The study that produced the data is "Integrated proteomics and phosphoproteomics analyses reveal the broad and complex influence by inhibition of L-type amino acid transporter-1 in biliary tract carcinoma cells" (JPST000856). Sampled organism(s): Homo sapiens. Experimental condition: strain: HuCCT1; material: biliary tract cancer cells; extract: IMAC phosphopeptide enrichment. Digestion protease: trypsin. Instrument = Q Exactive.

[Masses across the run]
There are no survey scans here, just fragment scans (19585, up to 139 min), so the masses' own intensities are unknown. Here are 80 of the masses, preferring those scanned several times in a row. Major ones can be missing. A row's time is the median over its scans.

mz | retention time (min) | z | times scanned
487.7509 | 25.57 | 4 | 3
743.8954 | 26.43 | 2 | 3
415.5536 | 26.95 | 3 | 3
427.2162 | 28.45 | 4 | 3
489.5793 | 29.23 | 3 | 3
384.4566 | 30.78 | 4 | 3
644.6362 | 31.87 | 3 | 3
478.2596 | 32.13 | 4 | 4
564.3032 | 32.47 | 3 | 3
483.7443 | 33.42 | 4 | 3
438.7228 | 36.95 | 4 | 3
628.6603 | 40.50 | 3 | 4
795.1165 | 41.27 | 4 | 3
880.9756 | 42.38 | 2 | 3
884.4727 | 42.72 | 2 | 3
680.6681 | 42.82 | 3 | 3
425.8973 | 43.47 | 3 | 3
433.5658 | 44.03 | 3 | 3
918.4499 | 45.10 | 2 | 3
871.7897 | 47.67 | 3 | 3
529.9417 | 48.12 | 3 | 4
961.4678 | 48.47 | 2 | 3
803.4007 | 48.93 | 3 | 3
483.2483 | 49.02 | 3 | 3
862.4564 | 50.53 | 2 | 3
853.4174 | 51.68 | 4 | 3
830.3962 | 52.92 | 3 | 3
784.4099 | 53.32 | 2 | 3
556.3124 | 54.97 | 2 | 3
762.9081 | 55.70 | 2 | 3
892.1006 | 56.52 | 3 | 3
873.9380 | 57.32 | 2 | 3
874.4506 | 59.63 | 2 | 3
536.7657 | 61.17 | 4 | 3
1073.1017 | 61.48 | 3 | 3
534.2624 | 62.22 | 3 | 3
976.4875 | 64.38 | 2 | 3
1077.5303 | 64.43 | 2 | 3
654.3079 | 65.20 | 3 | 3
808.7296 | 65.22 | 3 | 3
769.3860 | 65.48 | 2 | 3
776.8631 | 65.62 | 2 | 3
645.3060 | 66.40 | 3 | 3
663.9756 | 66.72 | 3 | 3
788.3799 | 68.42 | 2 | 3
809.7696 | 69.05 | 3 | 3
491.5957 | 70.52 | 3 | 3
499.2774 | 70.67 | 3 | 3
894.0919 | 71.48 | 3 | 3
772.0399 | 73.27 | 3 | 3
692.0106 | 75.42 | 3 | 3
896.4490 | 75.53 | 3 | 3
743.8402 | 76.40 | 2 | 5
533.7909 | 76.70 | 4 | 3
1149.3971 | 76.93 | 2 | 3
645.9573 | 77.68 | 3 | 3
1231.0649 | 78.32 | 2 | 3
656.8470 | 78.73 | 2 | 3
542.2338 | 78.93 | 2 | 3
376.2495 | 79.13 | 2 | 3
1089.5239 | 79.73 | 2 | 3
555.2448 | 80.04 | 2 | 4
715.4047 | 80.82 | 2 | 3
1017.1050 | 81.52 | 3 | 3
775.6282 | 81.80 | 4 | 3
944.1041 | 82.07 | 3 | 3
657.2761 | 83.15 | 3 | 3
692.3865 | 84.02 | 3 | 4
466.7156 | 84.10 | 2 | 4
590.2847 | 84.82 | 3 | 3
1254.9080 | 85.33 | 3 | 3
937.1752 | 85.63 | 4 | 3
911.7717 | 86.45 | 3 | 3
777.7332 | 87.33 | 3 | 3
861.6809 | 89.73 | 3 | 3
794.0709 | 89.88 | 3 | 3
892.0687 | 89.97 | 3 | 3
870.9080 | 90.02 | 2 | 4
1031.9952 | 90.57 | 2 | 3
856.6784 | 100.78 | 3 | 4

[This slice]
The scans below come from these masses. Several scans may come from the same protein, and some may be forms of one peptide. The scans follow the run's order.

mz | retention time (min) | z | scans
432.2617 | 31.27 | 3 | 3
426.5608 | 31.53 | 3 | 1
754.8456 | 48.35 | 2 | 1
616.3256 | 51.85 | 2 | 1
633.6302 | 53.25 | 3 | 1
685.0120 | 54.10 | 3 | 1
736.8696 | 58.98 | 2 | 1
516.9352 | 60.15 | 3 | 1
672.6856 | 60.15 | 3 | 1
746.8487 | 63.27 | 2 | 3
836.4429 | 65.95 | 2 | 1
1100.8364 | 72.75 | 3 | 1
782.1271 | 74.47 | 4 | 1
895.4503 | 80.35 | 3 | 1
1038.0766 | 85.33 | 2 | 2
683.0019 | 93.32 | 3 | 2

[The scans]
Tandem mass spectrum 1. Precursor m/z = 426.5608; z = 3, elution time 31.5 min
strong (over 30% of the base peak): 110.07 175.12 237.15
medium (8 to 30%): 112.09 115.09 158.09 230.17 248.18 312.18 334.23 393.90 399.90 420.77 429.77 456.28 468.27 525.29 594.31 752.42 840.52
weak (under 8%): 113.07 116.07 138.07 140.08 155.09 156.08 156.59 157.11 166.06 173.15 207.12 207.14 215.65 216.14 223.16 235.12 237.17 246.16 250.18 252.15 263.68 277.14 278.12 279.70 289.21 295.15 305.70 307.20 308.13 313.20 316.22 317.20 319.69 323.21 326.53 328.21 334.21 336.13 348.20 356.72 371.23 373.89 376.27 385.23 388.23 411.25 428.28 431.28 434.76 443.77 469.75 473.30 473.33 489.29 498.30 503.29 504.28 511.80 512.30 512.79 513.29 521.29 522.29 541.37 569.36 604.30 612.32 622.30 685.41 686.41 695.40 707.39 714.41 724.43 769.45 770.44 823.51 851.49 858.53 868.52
Candidates, best first:
* (tmt)-SRLS(ph)GGVHR (almost certain)
From: PDZ domain-containing protein 2 (PDZD2, O15018)
Marked peaks: {"immonium H": 110.07, "immonium R-NH3": 112.09, "y2^2+": 156.59, "y1-H2O": 157.11, "y1-NH3": 158.09, "y1": 175.12, "whole tag": 230.17, "b2^2+": 237.15, "a1": 289.21, "y2-NH3": 295.15, "y2": 312.18, "b1": 317.20, "b4-H3PO4^2+": 328.21, "b5-H3PO4^2+": 356.72, "b6-H3PO4^2+": 385.23, "p-H3PO4^3+": 393.90, "y3": 411.25, "b7-H3PO4^2+": 434.76, "b2-NH3": 456.28, "y4": 468.27, "b2": 473.30, "b8-H3PO4^2+": 503.29, "y5": 525.29, "b3-NH3": 569.36, "y6-H3PO4": 594.31, "y7-H3PO4": 707.39, "b6-H3PO4": 769.45, "b7-H3PO4": 868.52}

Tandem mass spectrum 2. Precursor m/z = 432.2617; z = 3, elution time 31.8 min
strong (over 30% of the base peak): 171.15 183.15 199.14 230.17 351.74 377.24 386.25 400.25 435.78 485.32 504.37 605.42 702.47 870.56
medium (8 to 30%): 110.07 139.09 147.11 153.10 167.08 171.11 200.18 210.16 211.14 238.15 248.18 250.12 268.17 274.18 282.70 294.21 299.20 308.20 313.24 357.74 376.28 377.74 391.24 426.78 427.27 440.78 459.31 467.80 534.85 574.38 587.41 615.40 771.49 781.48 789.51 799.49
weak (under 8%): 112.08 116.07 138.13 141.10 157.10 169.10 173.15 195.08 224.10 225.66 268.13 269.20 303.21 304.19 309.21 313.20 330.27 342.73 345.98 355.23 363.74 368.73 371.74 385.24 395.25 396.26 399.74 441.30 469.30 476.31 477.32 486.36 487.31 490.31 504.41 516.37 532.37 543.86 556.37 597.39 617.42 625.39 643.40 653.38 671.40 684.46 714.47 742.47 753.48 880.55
Candidates, best first: unidentified

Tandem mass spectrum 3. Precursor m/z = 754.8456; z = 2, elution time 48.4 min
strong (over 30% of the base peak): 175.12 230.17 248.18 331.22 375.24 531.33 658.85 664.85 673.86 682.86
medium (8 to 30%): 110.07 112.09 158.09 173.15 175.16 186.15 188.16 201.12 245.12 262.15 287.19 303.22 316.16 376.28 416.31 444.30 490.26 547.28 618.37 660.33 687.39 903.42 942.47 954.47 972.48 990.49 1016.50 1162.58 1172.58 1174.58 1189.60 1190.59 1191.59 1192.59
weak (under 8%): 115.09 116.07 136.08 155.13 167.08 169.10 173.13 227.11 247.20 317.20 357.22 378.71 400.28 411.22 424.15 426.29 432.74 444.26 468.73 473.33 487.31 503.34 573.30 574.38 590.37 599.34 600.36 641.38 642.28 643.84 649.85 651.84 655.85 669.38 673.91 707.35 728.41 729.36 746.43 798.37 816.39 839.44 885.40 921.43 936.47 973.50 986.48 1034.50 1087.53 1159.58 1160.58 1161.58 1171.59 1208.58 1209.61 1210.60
Candidates, best first:
* (tmt)-TLSSS(ph)SM(ox)DLSR (more likely than not)
* (tmt)-TLSSSS(ph)M(ox)DLSR (less likely)
* (tmt)-TLSS(ph)SSM(ox)DLSR (less likely)
Positional isomers that this scan does not fully resolve.
From: Kinesin light chain 2 (KLC2, Q9H0B6)
Marked peaks (first sequence): {"immonium R-NH3": 112.09, "y1-NH3": 158.09, "y1": 175.12, "whole tag": 230.17, "y2-NH3": 245.12, "y2": 262.15, "a1": 303.22, "b1": 331.22, "y3-H2O": 357.22, "y3": 375.24, "a2": 416.31, "b2-H2O": 426.29, "b2": 444.30, "y4": 490.26, "a3": 503.34, "b3": 531.33, "y5-CH4SO": 573.30, "a4": 590.37, "b4-H2O": 600.36, "b4": 618.37, "y6-CH4SO": 660.33, "b5-H3PO4": 687.39}

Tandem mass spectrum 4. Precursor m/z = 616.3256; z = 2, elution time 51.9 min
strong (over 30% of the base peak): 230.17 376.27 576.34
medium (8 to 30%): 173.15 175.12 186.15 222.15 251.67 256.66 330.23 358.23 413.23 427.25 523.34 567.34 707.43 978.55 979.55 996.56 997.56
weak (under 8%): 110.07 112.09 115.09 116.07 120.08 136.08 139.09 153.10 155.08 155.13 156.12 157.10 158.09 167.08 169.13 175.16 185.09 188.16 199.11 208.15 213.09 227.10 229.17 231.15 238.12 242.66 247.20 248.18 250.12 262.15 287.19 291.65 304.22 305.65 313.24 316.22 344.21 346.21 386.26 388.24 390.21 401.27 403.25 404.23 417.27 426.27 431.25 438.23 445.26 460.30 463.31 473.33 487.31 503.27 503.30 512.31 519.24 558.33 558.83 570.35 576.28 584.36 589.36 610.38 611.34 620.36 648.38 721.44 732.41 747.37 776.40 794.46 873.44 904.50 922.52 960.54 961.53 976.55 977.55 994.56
Candidates, best first:
* (tmt)-EPSLGEQSR (highly likely)
From: Microtubule cross-linking factor 1 (MTCL1, Q9Y4B5)
Marked peaks: {"immonium R-NH3": 112.09, "y1-NH3": 158.09, "y1": 175.12, "whole tag": 230.17, "y2": 262.15, "y3": 390.21, "y7": 776.40, "y8": 873.44}

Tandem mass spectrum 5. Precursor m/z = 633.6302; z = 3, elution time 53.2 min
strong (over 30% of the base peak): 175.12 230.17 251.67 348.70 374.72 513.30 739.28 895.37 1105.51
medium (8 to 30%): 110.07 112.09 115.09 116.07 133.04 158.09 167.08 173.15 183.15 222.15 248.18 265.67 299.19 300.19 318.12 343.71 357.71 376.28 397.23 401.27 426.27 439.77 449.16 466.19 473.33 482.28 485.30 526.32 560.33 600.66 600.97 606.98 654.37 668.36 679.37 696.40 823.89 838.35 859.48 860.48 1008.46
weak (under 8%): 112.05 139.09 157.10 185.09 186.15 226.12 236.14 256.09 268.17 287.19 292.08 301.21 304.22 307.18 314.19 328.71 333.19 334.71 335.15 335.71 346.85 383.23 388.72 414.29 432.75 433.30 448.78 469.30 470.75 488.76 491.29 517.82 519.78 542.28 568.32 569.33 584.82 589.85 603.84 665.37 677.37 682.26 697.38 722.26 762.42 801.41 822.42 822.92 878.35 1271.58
Candidates, best first:
* (tmt)-GRSPS(ph)PIGVGSEMC(cam)R (almost certain)
From: Microtubule cross-linking factor 1 (MTCL1, Q9Y4B5)
Marked peaks: {"immonium R-NH3": 112.09, "immonium C(cam)": 133.04, "internal GV": 157.10, "y1-NH3": 158.09, "internal SP-H2O": 167.08, "y1": 175.12, "internal SP": 185.09, "b2^2+": 222.15, "whole tag": 230.17, "b3^2+": 265.67, "internal PIG": 268.17, "b1": 287.19, "internal MC(cam)": 292.08, "b4^2+": 314.19, "y2-NH3": 318.12, "y2": 335.15, "b5-H3PO4^2+": 348.70, "b6-H3PO4^2+": 397.23, "b2-NH3": 426.27, "y3-NH3": 449.16, "y3": 466.19, "b8-H3PO4^2+": 482.28, "b3-NH3": 513.30, "b10-H3PO4^2+": 560.33, "p-H3PO4^3+": 600.97, "b11-H3PO4^2+": 603.84, "b12-H3PO4^2+": 668.36, "y5": 682.26, "b5-H3PO4": 696.40, "y6-NH3": 722.26, "y6": 739.28, "y7": 838.35, "y8-NH3": 878.35, "y8": 895.37, "y9": 1008.46, "y10": 1105.51, "y12-H3PO4": 1271.58}

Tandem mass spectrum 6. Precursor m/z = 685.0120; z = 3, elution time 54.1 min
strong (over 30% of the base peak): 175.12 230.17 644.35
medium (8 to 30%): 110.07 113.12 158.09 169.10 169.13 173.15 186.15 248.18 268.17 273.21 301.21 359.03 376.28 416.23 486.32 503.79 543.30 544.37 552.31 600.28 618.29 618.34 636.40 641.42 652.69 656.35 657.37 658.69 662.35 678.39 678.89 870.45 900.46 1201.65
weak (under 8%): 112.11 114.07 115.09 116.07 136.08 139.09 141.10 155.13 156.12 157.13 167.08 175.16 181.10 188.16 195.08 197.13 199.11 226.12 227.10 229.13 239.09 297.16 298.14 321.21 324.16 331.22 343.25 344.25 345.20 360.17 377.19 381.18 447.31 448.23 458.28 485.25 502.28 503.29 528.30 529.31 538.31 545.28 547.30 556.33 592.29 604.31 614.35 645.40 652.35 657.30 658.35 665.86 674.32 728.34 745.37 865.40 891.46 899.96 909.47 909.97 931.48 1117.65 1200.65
Candidates, best first:
* (tmt)-ADS(ph)DGAK(tmt)PEPVAMAR (almost certain)
From: Hepatoma-derived growth factor-related protein 2 (HDGFL2, Q7Z4V5)
Marked peaks: {"y1-NH3": 158.09, "y1": 175.12, "y2-NH3": 229.13, "whole tag": 230.17, "internal PVA": 268.17, "a1": 273.21, "b1": 301.21, "internal PEP": 324.16, "y3-NH3": 360.17, "y3": 377.19, "b2": 416.23, "y4": 448.23, "b3-H3PO4": 485.25, "internal GAK(tmt)": 486.32, "b7-H3PO4^2+": 543.30, "y5": 547.30, "b7^2+": 592.29, "b4-H3PO4": 600.28, "y9^2+": 614.35, "y6": 644.35, "p-H3PO4^3+": 652.35, "b9-H3PO4^2+": 656.35, "b5-H3PO4": 657.30, "y11^2+": 678.39, "y11^2+ isotope": 678.89, "b6-H3PO4": 728.34, "y8": 870.45}

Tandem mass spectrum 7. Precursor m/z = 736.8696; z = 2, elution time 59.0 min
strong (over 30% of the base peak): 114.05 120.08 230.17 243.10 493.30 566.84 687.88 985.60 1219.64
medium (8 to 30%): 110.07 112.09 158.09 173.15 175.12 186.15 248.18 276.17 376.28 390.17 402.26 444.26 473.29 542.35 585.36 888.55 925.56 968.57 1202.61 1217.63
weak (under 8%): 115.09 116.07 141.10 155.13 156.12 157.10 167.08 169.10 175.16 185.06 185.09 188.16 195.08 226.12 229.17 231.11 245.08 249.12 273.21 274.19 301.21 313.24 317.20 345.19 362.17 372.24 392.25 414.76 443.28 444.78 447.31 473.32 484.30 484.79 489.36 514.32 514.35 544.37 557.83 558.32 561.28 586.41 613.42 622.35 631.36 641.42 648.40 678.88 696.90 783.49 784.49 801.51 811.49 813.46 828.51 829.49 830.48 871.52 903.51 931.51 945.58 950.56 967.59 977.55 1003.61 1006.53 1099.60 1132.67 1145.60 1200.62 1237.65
Candidates, best first:
* (ac)-AEFPSK(tmt)VS(ph)TR (highly likely)
From: Plasmolipin (PLLP, Q9Y342)
Marked peaks: {"immonium R-NH3": 112.09, "b1": 114.05, "immonium F": 120.08, "internal PS-CO": 157.10, "y1-NH3": 158.09, "internal PS-H2O": 167.08, "y1": 175.12, "internal PS": 185.09, "whole tag": 230.17, "b2": 243.10, "y2": 276.17, "y3-H3PO4": 345.19, "a3": 362.17, "b3": 390.17, "y4-H3PO4": 444.26, "y6-H3PO4^2+": 444.78, "y7-H3PO4^2+": 493.30, "internal PSK(tmt)": 542.35, "internal SK(tmt)V": 544.37, "y8-H3PO4^2+": 566.84, "y9-H3PO4^2+": 631.36, "internal PSK(tmt)V": 641.42, "p-H3PO4^2+": 687.88, "y5-H3PO4": 801.51, "y6-H3PO4": 888.55, "a6": 903.51, "b6": 931.51, "y7-H3PO4": 985.60, "b8-H3PO4": 1099.60, "y8-H3PO4": 1132.67}

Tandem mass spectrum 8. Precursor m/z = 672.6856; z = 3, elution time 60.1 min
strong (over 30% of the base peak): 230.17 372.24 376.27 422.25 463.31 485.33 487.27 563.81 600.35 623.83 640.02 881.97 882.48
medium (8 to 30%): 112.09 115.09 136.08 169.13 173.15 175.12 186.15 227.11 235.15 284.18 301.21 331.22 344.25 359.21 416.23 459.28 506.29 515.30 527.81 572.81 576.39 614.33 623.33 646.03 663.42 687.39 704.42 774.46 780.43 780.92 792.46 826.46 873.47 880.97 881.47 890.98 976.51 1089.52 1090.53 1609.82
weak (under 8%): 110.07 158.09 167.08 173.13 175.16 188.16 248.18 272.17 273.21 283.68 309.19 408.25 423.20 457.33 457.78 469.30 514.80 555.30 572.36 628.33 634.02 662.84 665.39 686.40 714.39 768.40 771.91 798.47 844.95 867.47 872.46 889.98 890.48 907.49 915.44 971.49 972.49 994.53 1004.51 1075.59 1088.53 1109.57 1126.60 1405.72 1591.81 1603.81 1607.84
Candidates, best first:
* (tmt)-EGALSRVS(ph)DESLSK(tmt) (almost certain)
From: Sodium-dependent phosphate transporter 2 (SLC20A2, Q08357)
Marked peaks: {"immonium R-NH3": 112.09, "whole tag": 230.17, "a1": 331.22, "b1": 359.21, "y1": 376.27, "b2": 416.23, "b6^2+": 422.25, "a3": 459.28, "y2": 463.31, "b3": 487.27, "b8-H3PO4^2+": 506.29, "b9-H3PO4^2+": 563.81, "a4": 572.36, "y3": 576.39, "b4": 600.35, "b10-H3PO4^2+": 628.33, "p-H3PO4^3+": 640.02, "y4": 663.42, "b5": 687.39, "b13-H3PO4^2+": 771.91, "y5-H2O": 774.46, "y13-H3PO4^2+": 780.43, "y5": 792.46, "b6-NH3": 826.46, "y6": 907.49, "y7-H3PO4": 976.51, "y8-H3PO4": 1075.59, "b9-H3PO4": 1126.60}

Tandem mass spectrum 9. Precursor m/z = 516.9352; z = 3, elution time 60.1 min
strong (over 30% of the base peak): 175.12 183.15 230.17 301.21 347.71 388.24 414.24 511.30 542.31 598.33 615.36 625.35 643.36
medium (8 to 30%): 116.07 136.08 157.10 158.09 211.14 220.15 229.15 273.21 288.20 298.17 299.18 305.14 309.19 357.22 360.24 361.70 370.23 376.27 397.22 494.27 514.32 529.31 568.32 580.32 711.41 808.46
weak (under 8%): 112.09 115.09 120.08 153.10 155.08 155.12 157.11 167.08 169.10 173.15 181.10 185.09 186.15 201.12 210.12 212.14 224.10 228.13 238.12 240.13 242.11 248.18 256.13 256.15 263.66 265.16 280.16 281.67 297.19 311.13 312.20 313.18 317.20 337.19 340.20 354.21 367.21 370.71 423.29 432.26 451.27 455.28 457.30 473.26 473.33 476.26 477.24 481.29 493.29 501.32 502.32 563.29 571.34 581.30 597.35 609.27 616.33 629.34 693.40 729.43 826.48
Candidates, best first:
* (tmt)-ASPGTPLSPGS(ph)LR (highly likely)
From: Solute carrier organic anion transporter family member 4A1 (SLCO4A1, Q96BD0)
Marked peaks: {"immonium R-NH3": 112.09, "internal PG": 155.08, "internal SP-CO": 157.10, "y1-H2O": 157.11, "y1-NH3": 158.09, "internal SP-H2O": 167.08, "y1": 175.12, "internal PL-CO": 183.15, "internal SP": 185.09, "internal LS": 201.12, "internal PL": 211.14, "internal SPG-H2O": 224.10, "whole tag": 230.17, "internal PGT-H2O": 238.12, "internal SPG": 242.11, "internal PGT": 256.13, "y5-H3PO4^2+": 256.15, "a1": 273.21, "internal PLS-H2O": 280.16, "y2": 288.20, "internal PLS": 298.17, "b1": 301.21, "y5^2+": 305.14, "y3-H3PO4": 357.22, "a2": 360.24, "b2-H2O": 370.23, "b2": 388.24, "y4-H3PO4": 414.24, "a3": 457.30, "y5-H3PO4": 511.30, "a4": 514.32, "b4": 542.31, "y6-H3PO4": 598.33, "y5": 609.27, "a5": 615.36, "b5-H2O": 625.35, "b5": 643.36, "y7-H3PO4": 711.41, "y8-H3PO4": 808.46}

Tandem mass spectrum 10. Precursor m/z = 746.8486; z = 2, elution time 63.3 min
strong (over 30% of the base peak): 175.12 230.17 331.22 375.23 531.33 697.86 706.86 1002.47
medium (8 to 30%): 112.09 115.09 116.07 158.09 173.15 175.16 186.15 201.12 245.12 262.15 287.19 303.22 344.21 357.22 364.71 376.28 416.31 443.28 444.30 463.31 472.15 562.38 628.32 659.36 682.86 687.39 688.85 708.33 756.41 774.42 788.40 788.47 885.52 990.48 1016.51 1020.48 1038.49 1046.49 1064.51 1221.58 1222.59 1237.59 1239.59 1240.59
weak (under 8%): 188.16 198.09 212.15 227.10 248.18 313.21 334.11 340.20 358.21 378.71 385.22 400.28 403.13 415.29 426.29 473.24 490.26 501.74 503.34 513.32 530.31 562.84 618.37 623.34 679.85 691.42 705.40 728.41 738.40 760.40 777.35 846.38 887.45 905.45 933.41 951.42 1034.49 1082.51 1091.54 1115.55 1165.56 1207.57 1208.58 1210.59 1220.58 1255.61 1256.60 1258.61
Candidates, best first:
* (tmt)-TLSSS(ph)SMDLSR (highly likely)
* (tmt)-TLSSSS(ph)MDLSR (less likely)
Positional isomers that this scan does not fully resolve.
From: Kinesin light chain 2 (KLC2, Q9H0B6)
Marked peaks (first sequence): {"immonium R-NH3": 112.09, "y1-NH3": 158.09, "y1": 175.12, "internal LS": 201.12, "whole tag": 230.17, "y2-NH3": 245.12, "y2": 262.15, "a1": 303.22, "b1": 331.22, "internal SMD": 334.11, "y3-H2O": 357.22, "y3-NH3": 358.21, "y3": 375.23, "a2": 416.31, "b2-H2O": 426.29, "b2": 444.30, "y4-NH3": 473.24, "y4": 490.26, "a3": 503.34, "b3-H2O": 513.32, "b3": 531.33, "b4": 618.37, "b5-H3PO4": 687.39, "p-H3PO4^2+": 697.86, "y6": 708.33, "b6-H3PO4": 774.42, "y7-H3PO4": 777.35, "b7-H3PO4": 905.45, "y9-H3PO4": 951.42, "b8-H3PO4": 1020.48, "y10-H3PO4": 1064.51}

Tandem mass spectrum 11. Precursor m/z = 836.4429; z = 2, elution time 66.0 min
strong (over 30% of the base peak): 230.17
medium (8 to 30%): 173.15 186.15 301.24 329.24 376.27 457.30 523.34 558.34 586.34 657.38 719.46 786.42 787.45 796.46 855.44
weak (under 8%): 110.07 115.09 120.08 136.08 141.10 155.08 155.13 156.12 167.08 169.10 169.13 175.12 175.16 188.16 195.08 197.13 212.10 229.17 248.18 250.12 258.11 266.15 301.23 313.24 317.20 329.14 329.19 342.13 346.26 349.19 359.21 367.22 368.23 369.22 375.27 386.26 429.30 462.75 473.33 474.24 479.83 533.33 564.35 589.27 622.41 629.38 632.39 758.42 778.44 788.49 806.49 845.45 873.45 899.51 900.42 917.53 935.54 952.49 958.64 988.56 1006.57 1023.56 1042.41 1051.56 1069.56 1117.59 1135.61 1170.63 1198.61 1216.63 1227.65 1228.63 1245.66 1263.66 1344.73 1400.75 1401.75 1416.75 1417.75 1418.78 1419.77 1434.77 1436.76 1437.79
Candidates, best first:
* (tmt)-VQEAES(ph)PVFK(tmt) (almost certain)
From: Sodium-dependent phosphate transporter 2 (SLC20A2, Q08357)
Marked peaks: {"immonium F": 120.08, "internal PV-CO": 169.13, "internal PV": 197.13, "whole tag": 230.17, "internal QE": 258.11, "a1": 301.24, "internal QEA": 329.14, "b1": 329.24, "y1": 376.27, "a2": 429.30, "b2": 457.30, "y2": 523.34, "a3": 558.34, "b3": 586.34, "y3": 622.41, "a4": 629.38, "b4": 657.38, "y4": 719.46, "a5": 758.42, "b5": 786.42, "p-H3PO4^2+": 787.45, "y5-H3PO4": 788.49, "b6-H3PO4": 855.44, "y6-H3PO4": 917.53, "b7-H3PO4": 952.49, "y7-H3PO4": 988.56, "b8-H3PO4": 1051.56, "y9-H3PO4": 1245.66}

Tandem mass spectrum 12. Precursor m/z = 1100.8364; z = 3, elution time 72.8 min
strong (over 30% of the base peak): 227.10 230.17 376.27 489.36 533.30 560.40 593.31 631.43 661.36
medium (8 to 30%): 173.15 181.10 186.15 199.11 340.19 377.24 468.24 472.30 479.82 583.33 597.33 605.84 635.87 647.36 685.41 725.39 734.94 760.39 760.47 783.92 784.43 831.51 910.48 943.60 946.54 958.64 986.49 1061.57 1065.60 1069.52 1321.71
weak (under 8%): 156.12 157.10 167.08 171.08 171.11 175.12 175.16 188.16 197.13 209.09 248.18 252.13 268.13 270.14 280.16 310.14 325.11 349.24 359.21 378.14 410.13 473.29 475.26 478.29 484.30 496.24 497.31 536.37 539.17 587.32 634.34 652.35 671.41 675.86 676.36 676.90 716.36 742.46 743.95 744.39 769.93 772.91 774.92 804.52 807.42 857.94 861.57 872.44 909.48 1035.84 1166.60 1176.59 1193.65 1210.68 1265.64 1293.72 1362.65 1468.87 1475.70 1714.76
Candidates, best first:
* (tmt)-FTDK(tmt)DQQPS(ph)GS(ph)EGEDDDAEAALK(tmt) (almost certain)
From: THUMP domain-containing protein 1 (THUMPD1, Q9NXG2)
Marked peaks: {"whole tag": 230.17, "a1": 349.24, "y1": 376.27, "b1": 377.24, "b2": 478.29, "y2": 489.36, "b5^2+": 533.30, "y3": 560.40, "b3": 593.31, "b6^2+": 597.33, "y4": 631.43, "b7-H2O^2+": 652.35, "b7^2+": 661.36, "y5-H2O": 742.46, "b9-H3PO4^2+": 744.39, "y5": 760.47, "b10-H3PO4^2+": 772.91, "y6": 831.51, "y7": 946.54, "y8": 1061.57, "b5": 1065.60, "y9": 1176.59, "b6": 1193.65, "a7": 1293.72, "b7": 1321.71, "y11": 1362.65}

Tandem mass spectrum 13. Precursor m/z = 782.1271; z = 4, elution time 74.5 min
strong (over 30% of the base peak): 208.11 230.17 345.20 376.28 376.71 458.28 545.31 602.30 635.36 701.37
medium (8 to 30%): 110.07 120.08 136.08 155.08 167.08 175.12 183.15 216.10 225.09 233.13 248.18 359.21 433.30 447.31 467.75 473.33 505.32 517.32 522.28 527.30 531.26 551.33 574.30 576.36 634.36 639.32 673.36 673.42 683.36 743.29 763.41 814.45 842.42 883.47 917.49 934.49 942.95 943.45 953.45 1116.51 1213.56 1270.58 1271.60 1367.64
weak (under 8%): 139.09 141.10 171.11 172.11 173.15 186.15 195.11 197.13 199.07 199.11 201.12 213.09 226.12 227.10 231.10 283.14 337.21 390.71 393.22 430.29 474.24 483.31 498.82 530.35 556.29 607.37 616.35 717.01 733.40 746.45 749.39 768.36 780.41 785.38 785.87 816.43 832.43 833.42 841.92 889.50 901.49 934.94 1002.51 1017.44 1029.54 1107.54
Candidates, best first:
* (tmt)-DEGAVISQISDISNRDGHAT(ph)DEEK(tmt) isolated at M+1 (more likely than not)
* (tmt)-DEGAVISQISDIS(ph)NRDGHATDEEK(tmt) isolated at M+1 (less likely)
Positional isomers that this scan does not fully resolve.
From: Transforming acidic coiled-coil-containing protein 1 (TACC1, O75410)
Marked peaks (first sequence): {"immonium H": 110.07, "whole tag": 230.17, "b1": 345.20, "y1": 376.28, "b2": 474.24, "y2": 505.32, "b3": 531.26, "a4": 574.30, "b4": 602.30, "y3-H2O": 616.35, "y3": 634.36, "y3 isotope": 635.36, "b5-H2O": 683.36, "b5": 701.37, "y4": 749.39, "y12-H3PO4^2+": 785.38, "y12-H3PO4^2+ isotope": 785.87, "b6": 814.45, "y5-H3PO4": 832.43, "y5-H3PO4 isotope": 833.42, "y13-H3PO4^2+": 841.92, "y13-H3PO4^2+ isotope": 842.42, "b7-H2O": 883.47, "b7": 901.49, "y15-H3PO4^2+": 942.95, "y15-H3PO4^2+ isotope": 943.45, "b8": 1029.54}

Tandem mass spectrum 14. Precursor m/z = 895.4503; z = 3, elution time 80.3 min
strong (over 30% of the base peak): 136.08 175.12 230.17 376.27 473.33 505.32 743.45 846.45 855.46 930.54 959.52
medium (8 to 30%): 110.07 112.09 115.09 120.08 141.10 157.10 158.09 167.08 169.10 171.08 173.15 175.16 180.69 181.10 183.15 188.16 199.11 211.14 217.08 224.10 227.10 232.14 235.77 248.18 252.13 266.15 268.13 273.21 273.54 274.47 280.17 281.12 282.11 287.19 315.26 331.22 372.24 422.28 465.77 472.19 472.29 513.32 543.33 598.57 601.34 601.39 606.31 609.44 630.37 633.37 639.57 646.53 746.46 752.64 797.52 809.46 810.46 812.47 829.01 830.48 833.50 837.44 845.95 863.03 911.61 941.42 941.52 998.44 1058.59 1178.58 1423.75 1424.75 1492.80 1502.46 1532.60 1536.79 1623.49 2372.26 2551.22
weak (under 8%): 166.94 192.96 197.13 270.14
Candidates, best first:
* (tmt)-IEASLSEVS(ph)EAGASNPSLQEK(tmt) (about even)
* (tmt)-IEASLSEVSEAGAS(ph)NPSLQEK(tmt) (about even)
Positional isomers that this scan does not fully resolve.
From: Microtubule-actin cross-linking factor 1, isoforms 6/7 (MACF1, O94854)
Marked peaks (first sequence): {"whole tag": 230.17, "a1": 315.26, "y1": 376.27, "y6^2+": 465.77, "b2": 472.29, "y2": 505.32, "b3": 543.33, "b4": 630.37, "y3": 633.37, "b5": 743.45, "y4": 746.46, "b6-H2O": 812.47, "b6": 830.48, "y5": 833.50, "y6": 930.54, "b7-H2O": 941.52, "b7": 959.52, "b8": 1058.59}

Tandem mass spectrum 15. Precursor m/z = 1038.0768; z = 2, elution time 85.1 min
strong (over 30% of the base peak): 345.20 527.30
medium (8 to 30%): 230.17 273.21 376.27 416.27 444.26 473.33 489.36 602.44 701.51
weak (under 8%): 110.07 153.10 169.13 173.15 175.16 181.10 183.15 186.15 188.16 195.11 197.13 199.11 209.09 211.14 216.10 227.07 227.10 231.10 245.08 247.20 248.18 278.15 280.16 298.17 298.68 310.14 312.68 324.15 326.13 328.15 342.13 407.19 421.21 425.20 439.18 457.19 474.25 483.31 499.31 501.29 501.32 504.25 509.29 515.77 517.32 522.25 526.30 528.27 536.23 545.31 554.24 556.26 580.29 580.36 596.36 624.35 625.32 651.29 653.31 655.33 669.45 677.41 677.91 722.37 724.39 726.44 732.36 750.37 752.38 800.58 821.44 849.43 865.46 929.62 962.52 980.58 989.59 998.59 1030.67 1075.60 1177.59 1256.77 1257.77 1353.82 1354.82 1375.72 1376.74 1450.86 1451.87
Candidates, best first:
* (tmt)-DVT(ph)PPPETEVVLIK(tmt) (almost certain)
From: Microtubule-associated protein 4 (MAP4, P27816)
Marked peaks: {"internal PP": 195.11, "internal PE-CO": 199.11, "internal PE-H2O": 209.09, "internal PE": 227.10, "whole tag": 230.17, "internal ET": 231.10, "internal PET-H2O": 310.14, "internal PPE": 324.15, "internal PET": 328.15, "b1": 345.20, "y1": 376.27, "a2": 416.27, "internal PPPE": 421.21, "internal PPET": 425.20, "b2": 444.26, "internal PETE": 457.19, "y2": 489.36, "internal PPPET": 522.25, "b3-H3PO4": 527.30, "internal PPETE": 554.24, "internal PETEV": 556.26, "y8^2+": 580.36, "y3": 602.44, "b4-H3PO4": 624.35, "internal PPETEV": 653.31, "internal PETEVV": 655.33, "y10^2+": 677.41, "y10^2+ isotope": 677.91, "y4": 701.51, "y5": 800.58, "y6": 929.62, "y7": 1030.67, "b9-H3PO4": 1177.59, "y9": 1256.77, "y9 isotope": 1257.77, "y10": 1353.82, "y10 isotope": 1354.82, "b11-H3PO4": 1375.72, "y11": 1450.86}

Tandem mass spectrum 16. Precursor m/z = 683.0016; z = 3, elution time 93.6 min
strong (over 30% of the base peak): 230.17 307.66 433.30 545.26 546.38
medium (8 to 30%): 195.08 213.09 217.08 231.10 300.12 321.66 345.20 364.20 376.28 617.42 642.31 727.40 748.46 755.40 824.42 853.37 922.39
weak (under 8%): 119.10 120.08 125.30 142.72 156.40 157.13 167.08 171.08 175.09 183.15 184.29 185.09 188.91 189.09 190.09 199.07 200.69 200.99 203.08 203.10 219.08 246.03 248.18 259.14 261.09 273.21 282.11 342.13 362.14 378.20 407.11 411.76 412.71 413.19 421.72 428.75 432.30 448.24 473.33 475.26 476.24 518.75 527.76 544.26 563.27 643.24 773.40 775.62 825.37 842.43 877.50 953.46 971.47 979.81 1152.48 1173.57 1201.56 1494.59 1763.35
Candidates, best first:
* (tmt)-DMS(ph)PLSETEMALGK(tmt) (almost certain)
From: Microtubule-associated protein 4 (MAP4, P27816)
Marked peaks: {"internal MA-CO": 175.09, "internal SE-CO": 189.09, "internal SE-H2O": 199.07, "internal MA": 203.08, "internal ET-CO": 203.10, "internal ET-H2O": 213.09, "internal SE": 217.08, "whole tag": 230.17, "internal ET": 231.10, "internal EM": 261.09, "b1": 345.20, "y1": 376.28, "y2": 433.30, "a2": 448.24, "b2": 476.24, "b3-H3PO4": 545.26, "y3": 546.38, "y4": 617.42, "b4-H3PO4": 642.31, "b3": 643.24, "y5": 748.46, "b5-H3PO4": 755.40, "a5": 825.37, "b6-H3PO4": 842.43, "b5": 853.37, "y6": 877.50, "b6-H2O": 922.39, "b7-H3PO4": 971.47, "b8-H2O": 1152.48, "b9-H3PO4": 1201.56}

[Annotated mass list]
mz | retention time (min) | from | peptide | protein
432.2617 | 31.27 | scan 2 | unassigned | -
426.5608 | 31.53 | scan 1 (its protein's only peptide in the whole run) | (tmt)-SRLS(ph)GGVHR | PDZD2 (rests on one peptide)
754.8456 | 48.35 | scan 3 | (tmt)-TLSSS(ph)SM(ox)DLSR (site uncertain) | KLC2
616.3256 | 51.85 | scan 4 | (tmt)-EPSLGEQSR | MTCL1
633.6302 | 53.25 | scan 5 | (tmt)-GRSPS(ph)PIGVGSEMC(cam)R | MTCL1
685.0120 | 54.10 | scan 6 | (tmt)-ADS(ph)DGAK(tmt)PEPVAMAR | HDGFL2
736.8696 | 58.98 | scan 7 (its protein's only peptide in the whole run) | (ac)-AEFPSK(tmt)VS(ph)TR | PLLP (rests on one peptide)
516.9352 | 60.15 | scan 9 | (tmt)-ASPGTPLSPGS(ph)LR | SLCO4A1
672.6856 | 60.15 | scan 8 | (tmt)-EGALSRVS(ph)DESLSK(tmt) | SLC20A2
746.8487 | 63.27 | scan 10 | (tmt)-TLSSS(ph)SMDLSR (site uncertain) | KLC2
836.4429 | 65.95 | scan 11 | (tmt)-VQEAES(ph)PVFK(tmt) | SLC20A2
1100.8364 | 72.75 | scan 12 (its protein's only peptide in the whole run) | (tmt)-FTDK(tmt)DQQPS(ph)GS(ph)EGEDDDAEAALK(tmt) | THUMPD1 (rests on one peptide)
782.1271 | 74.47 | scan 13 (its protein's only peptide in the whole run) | (tmt)-DEGAVISQISDISNRDGHAT(ph)DEEK(tmt) isolated at M+1 (site uncertain) | TACC1 (rests on one peptide)
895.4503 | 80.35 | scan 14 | (tmt)-IEASLSEVS(ph)EAGASNPSLQEK(tmt) (site uncertain) | MACF1
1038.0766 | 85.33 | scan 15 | (tmt)-DVT(ph)PPPETEVVLIK(tmt) | MAP4
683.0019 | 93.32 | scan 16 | (tmt)-DMS(ph)PLSETEMALGK(tmt) | MAP4

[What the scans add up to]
- Scans 4 and 5: 2 peptides of Microtubule cross-linking factor 1 (MTCL1, Q9Y4B5). These scans cover residues 318-326 and 1810-1824 of its 1905 residues.
- Scans 8 and 11: 2 peptides of Sodium-dependent phosphate transporter 2 (SLC20A2, Q08357). These scans cover residues 249-272 of its 652 residues.
- Scans 15 and 16: 2 peptides of Microtubule-associated protein 4 (MAP4, P27816). These scans cover residues 505-532 of its 1152 residues.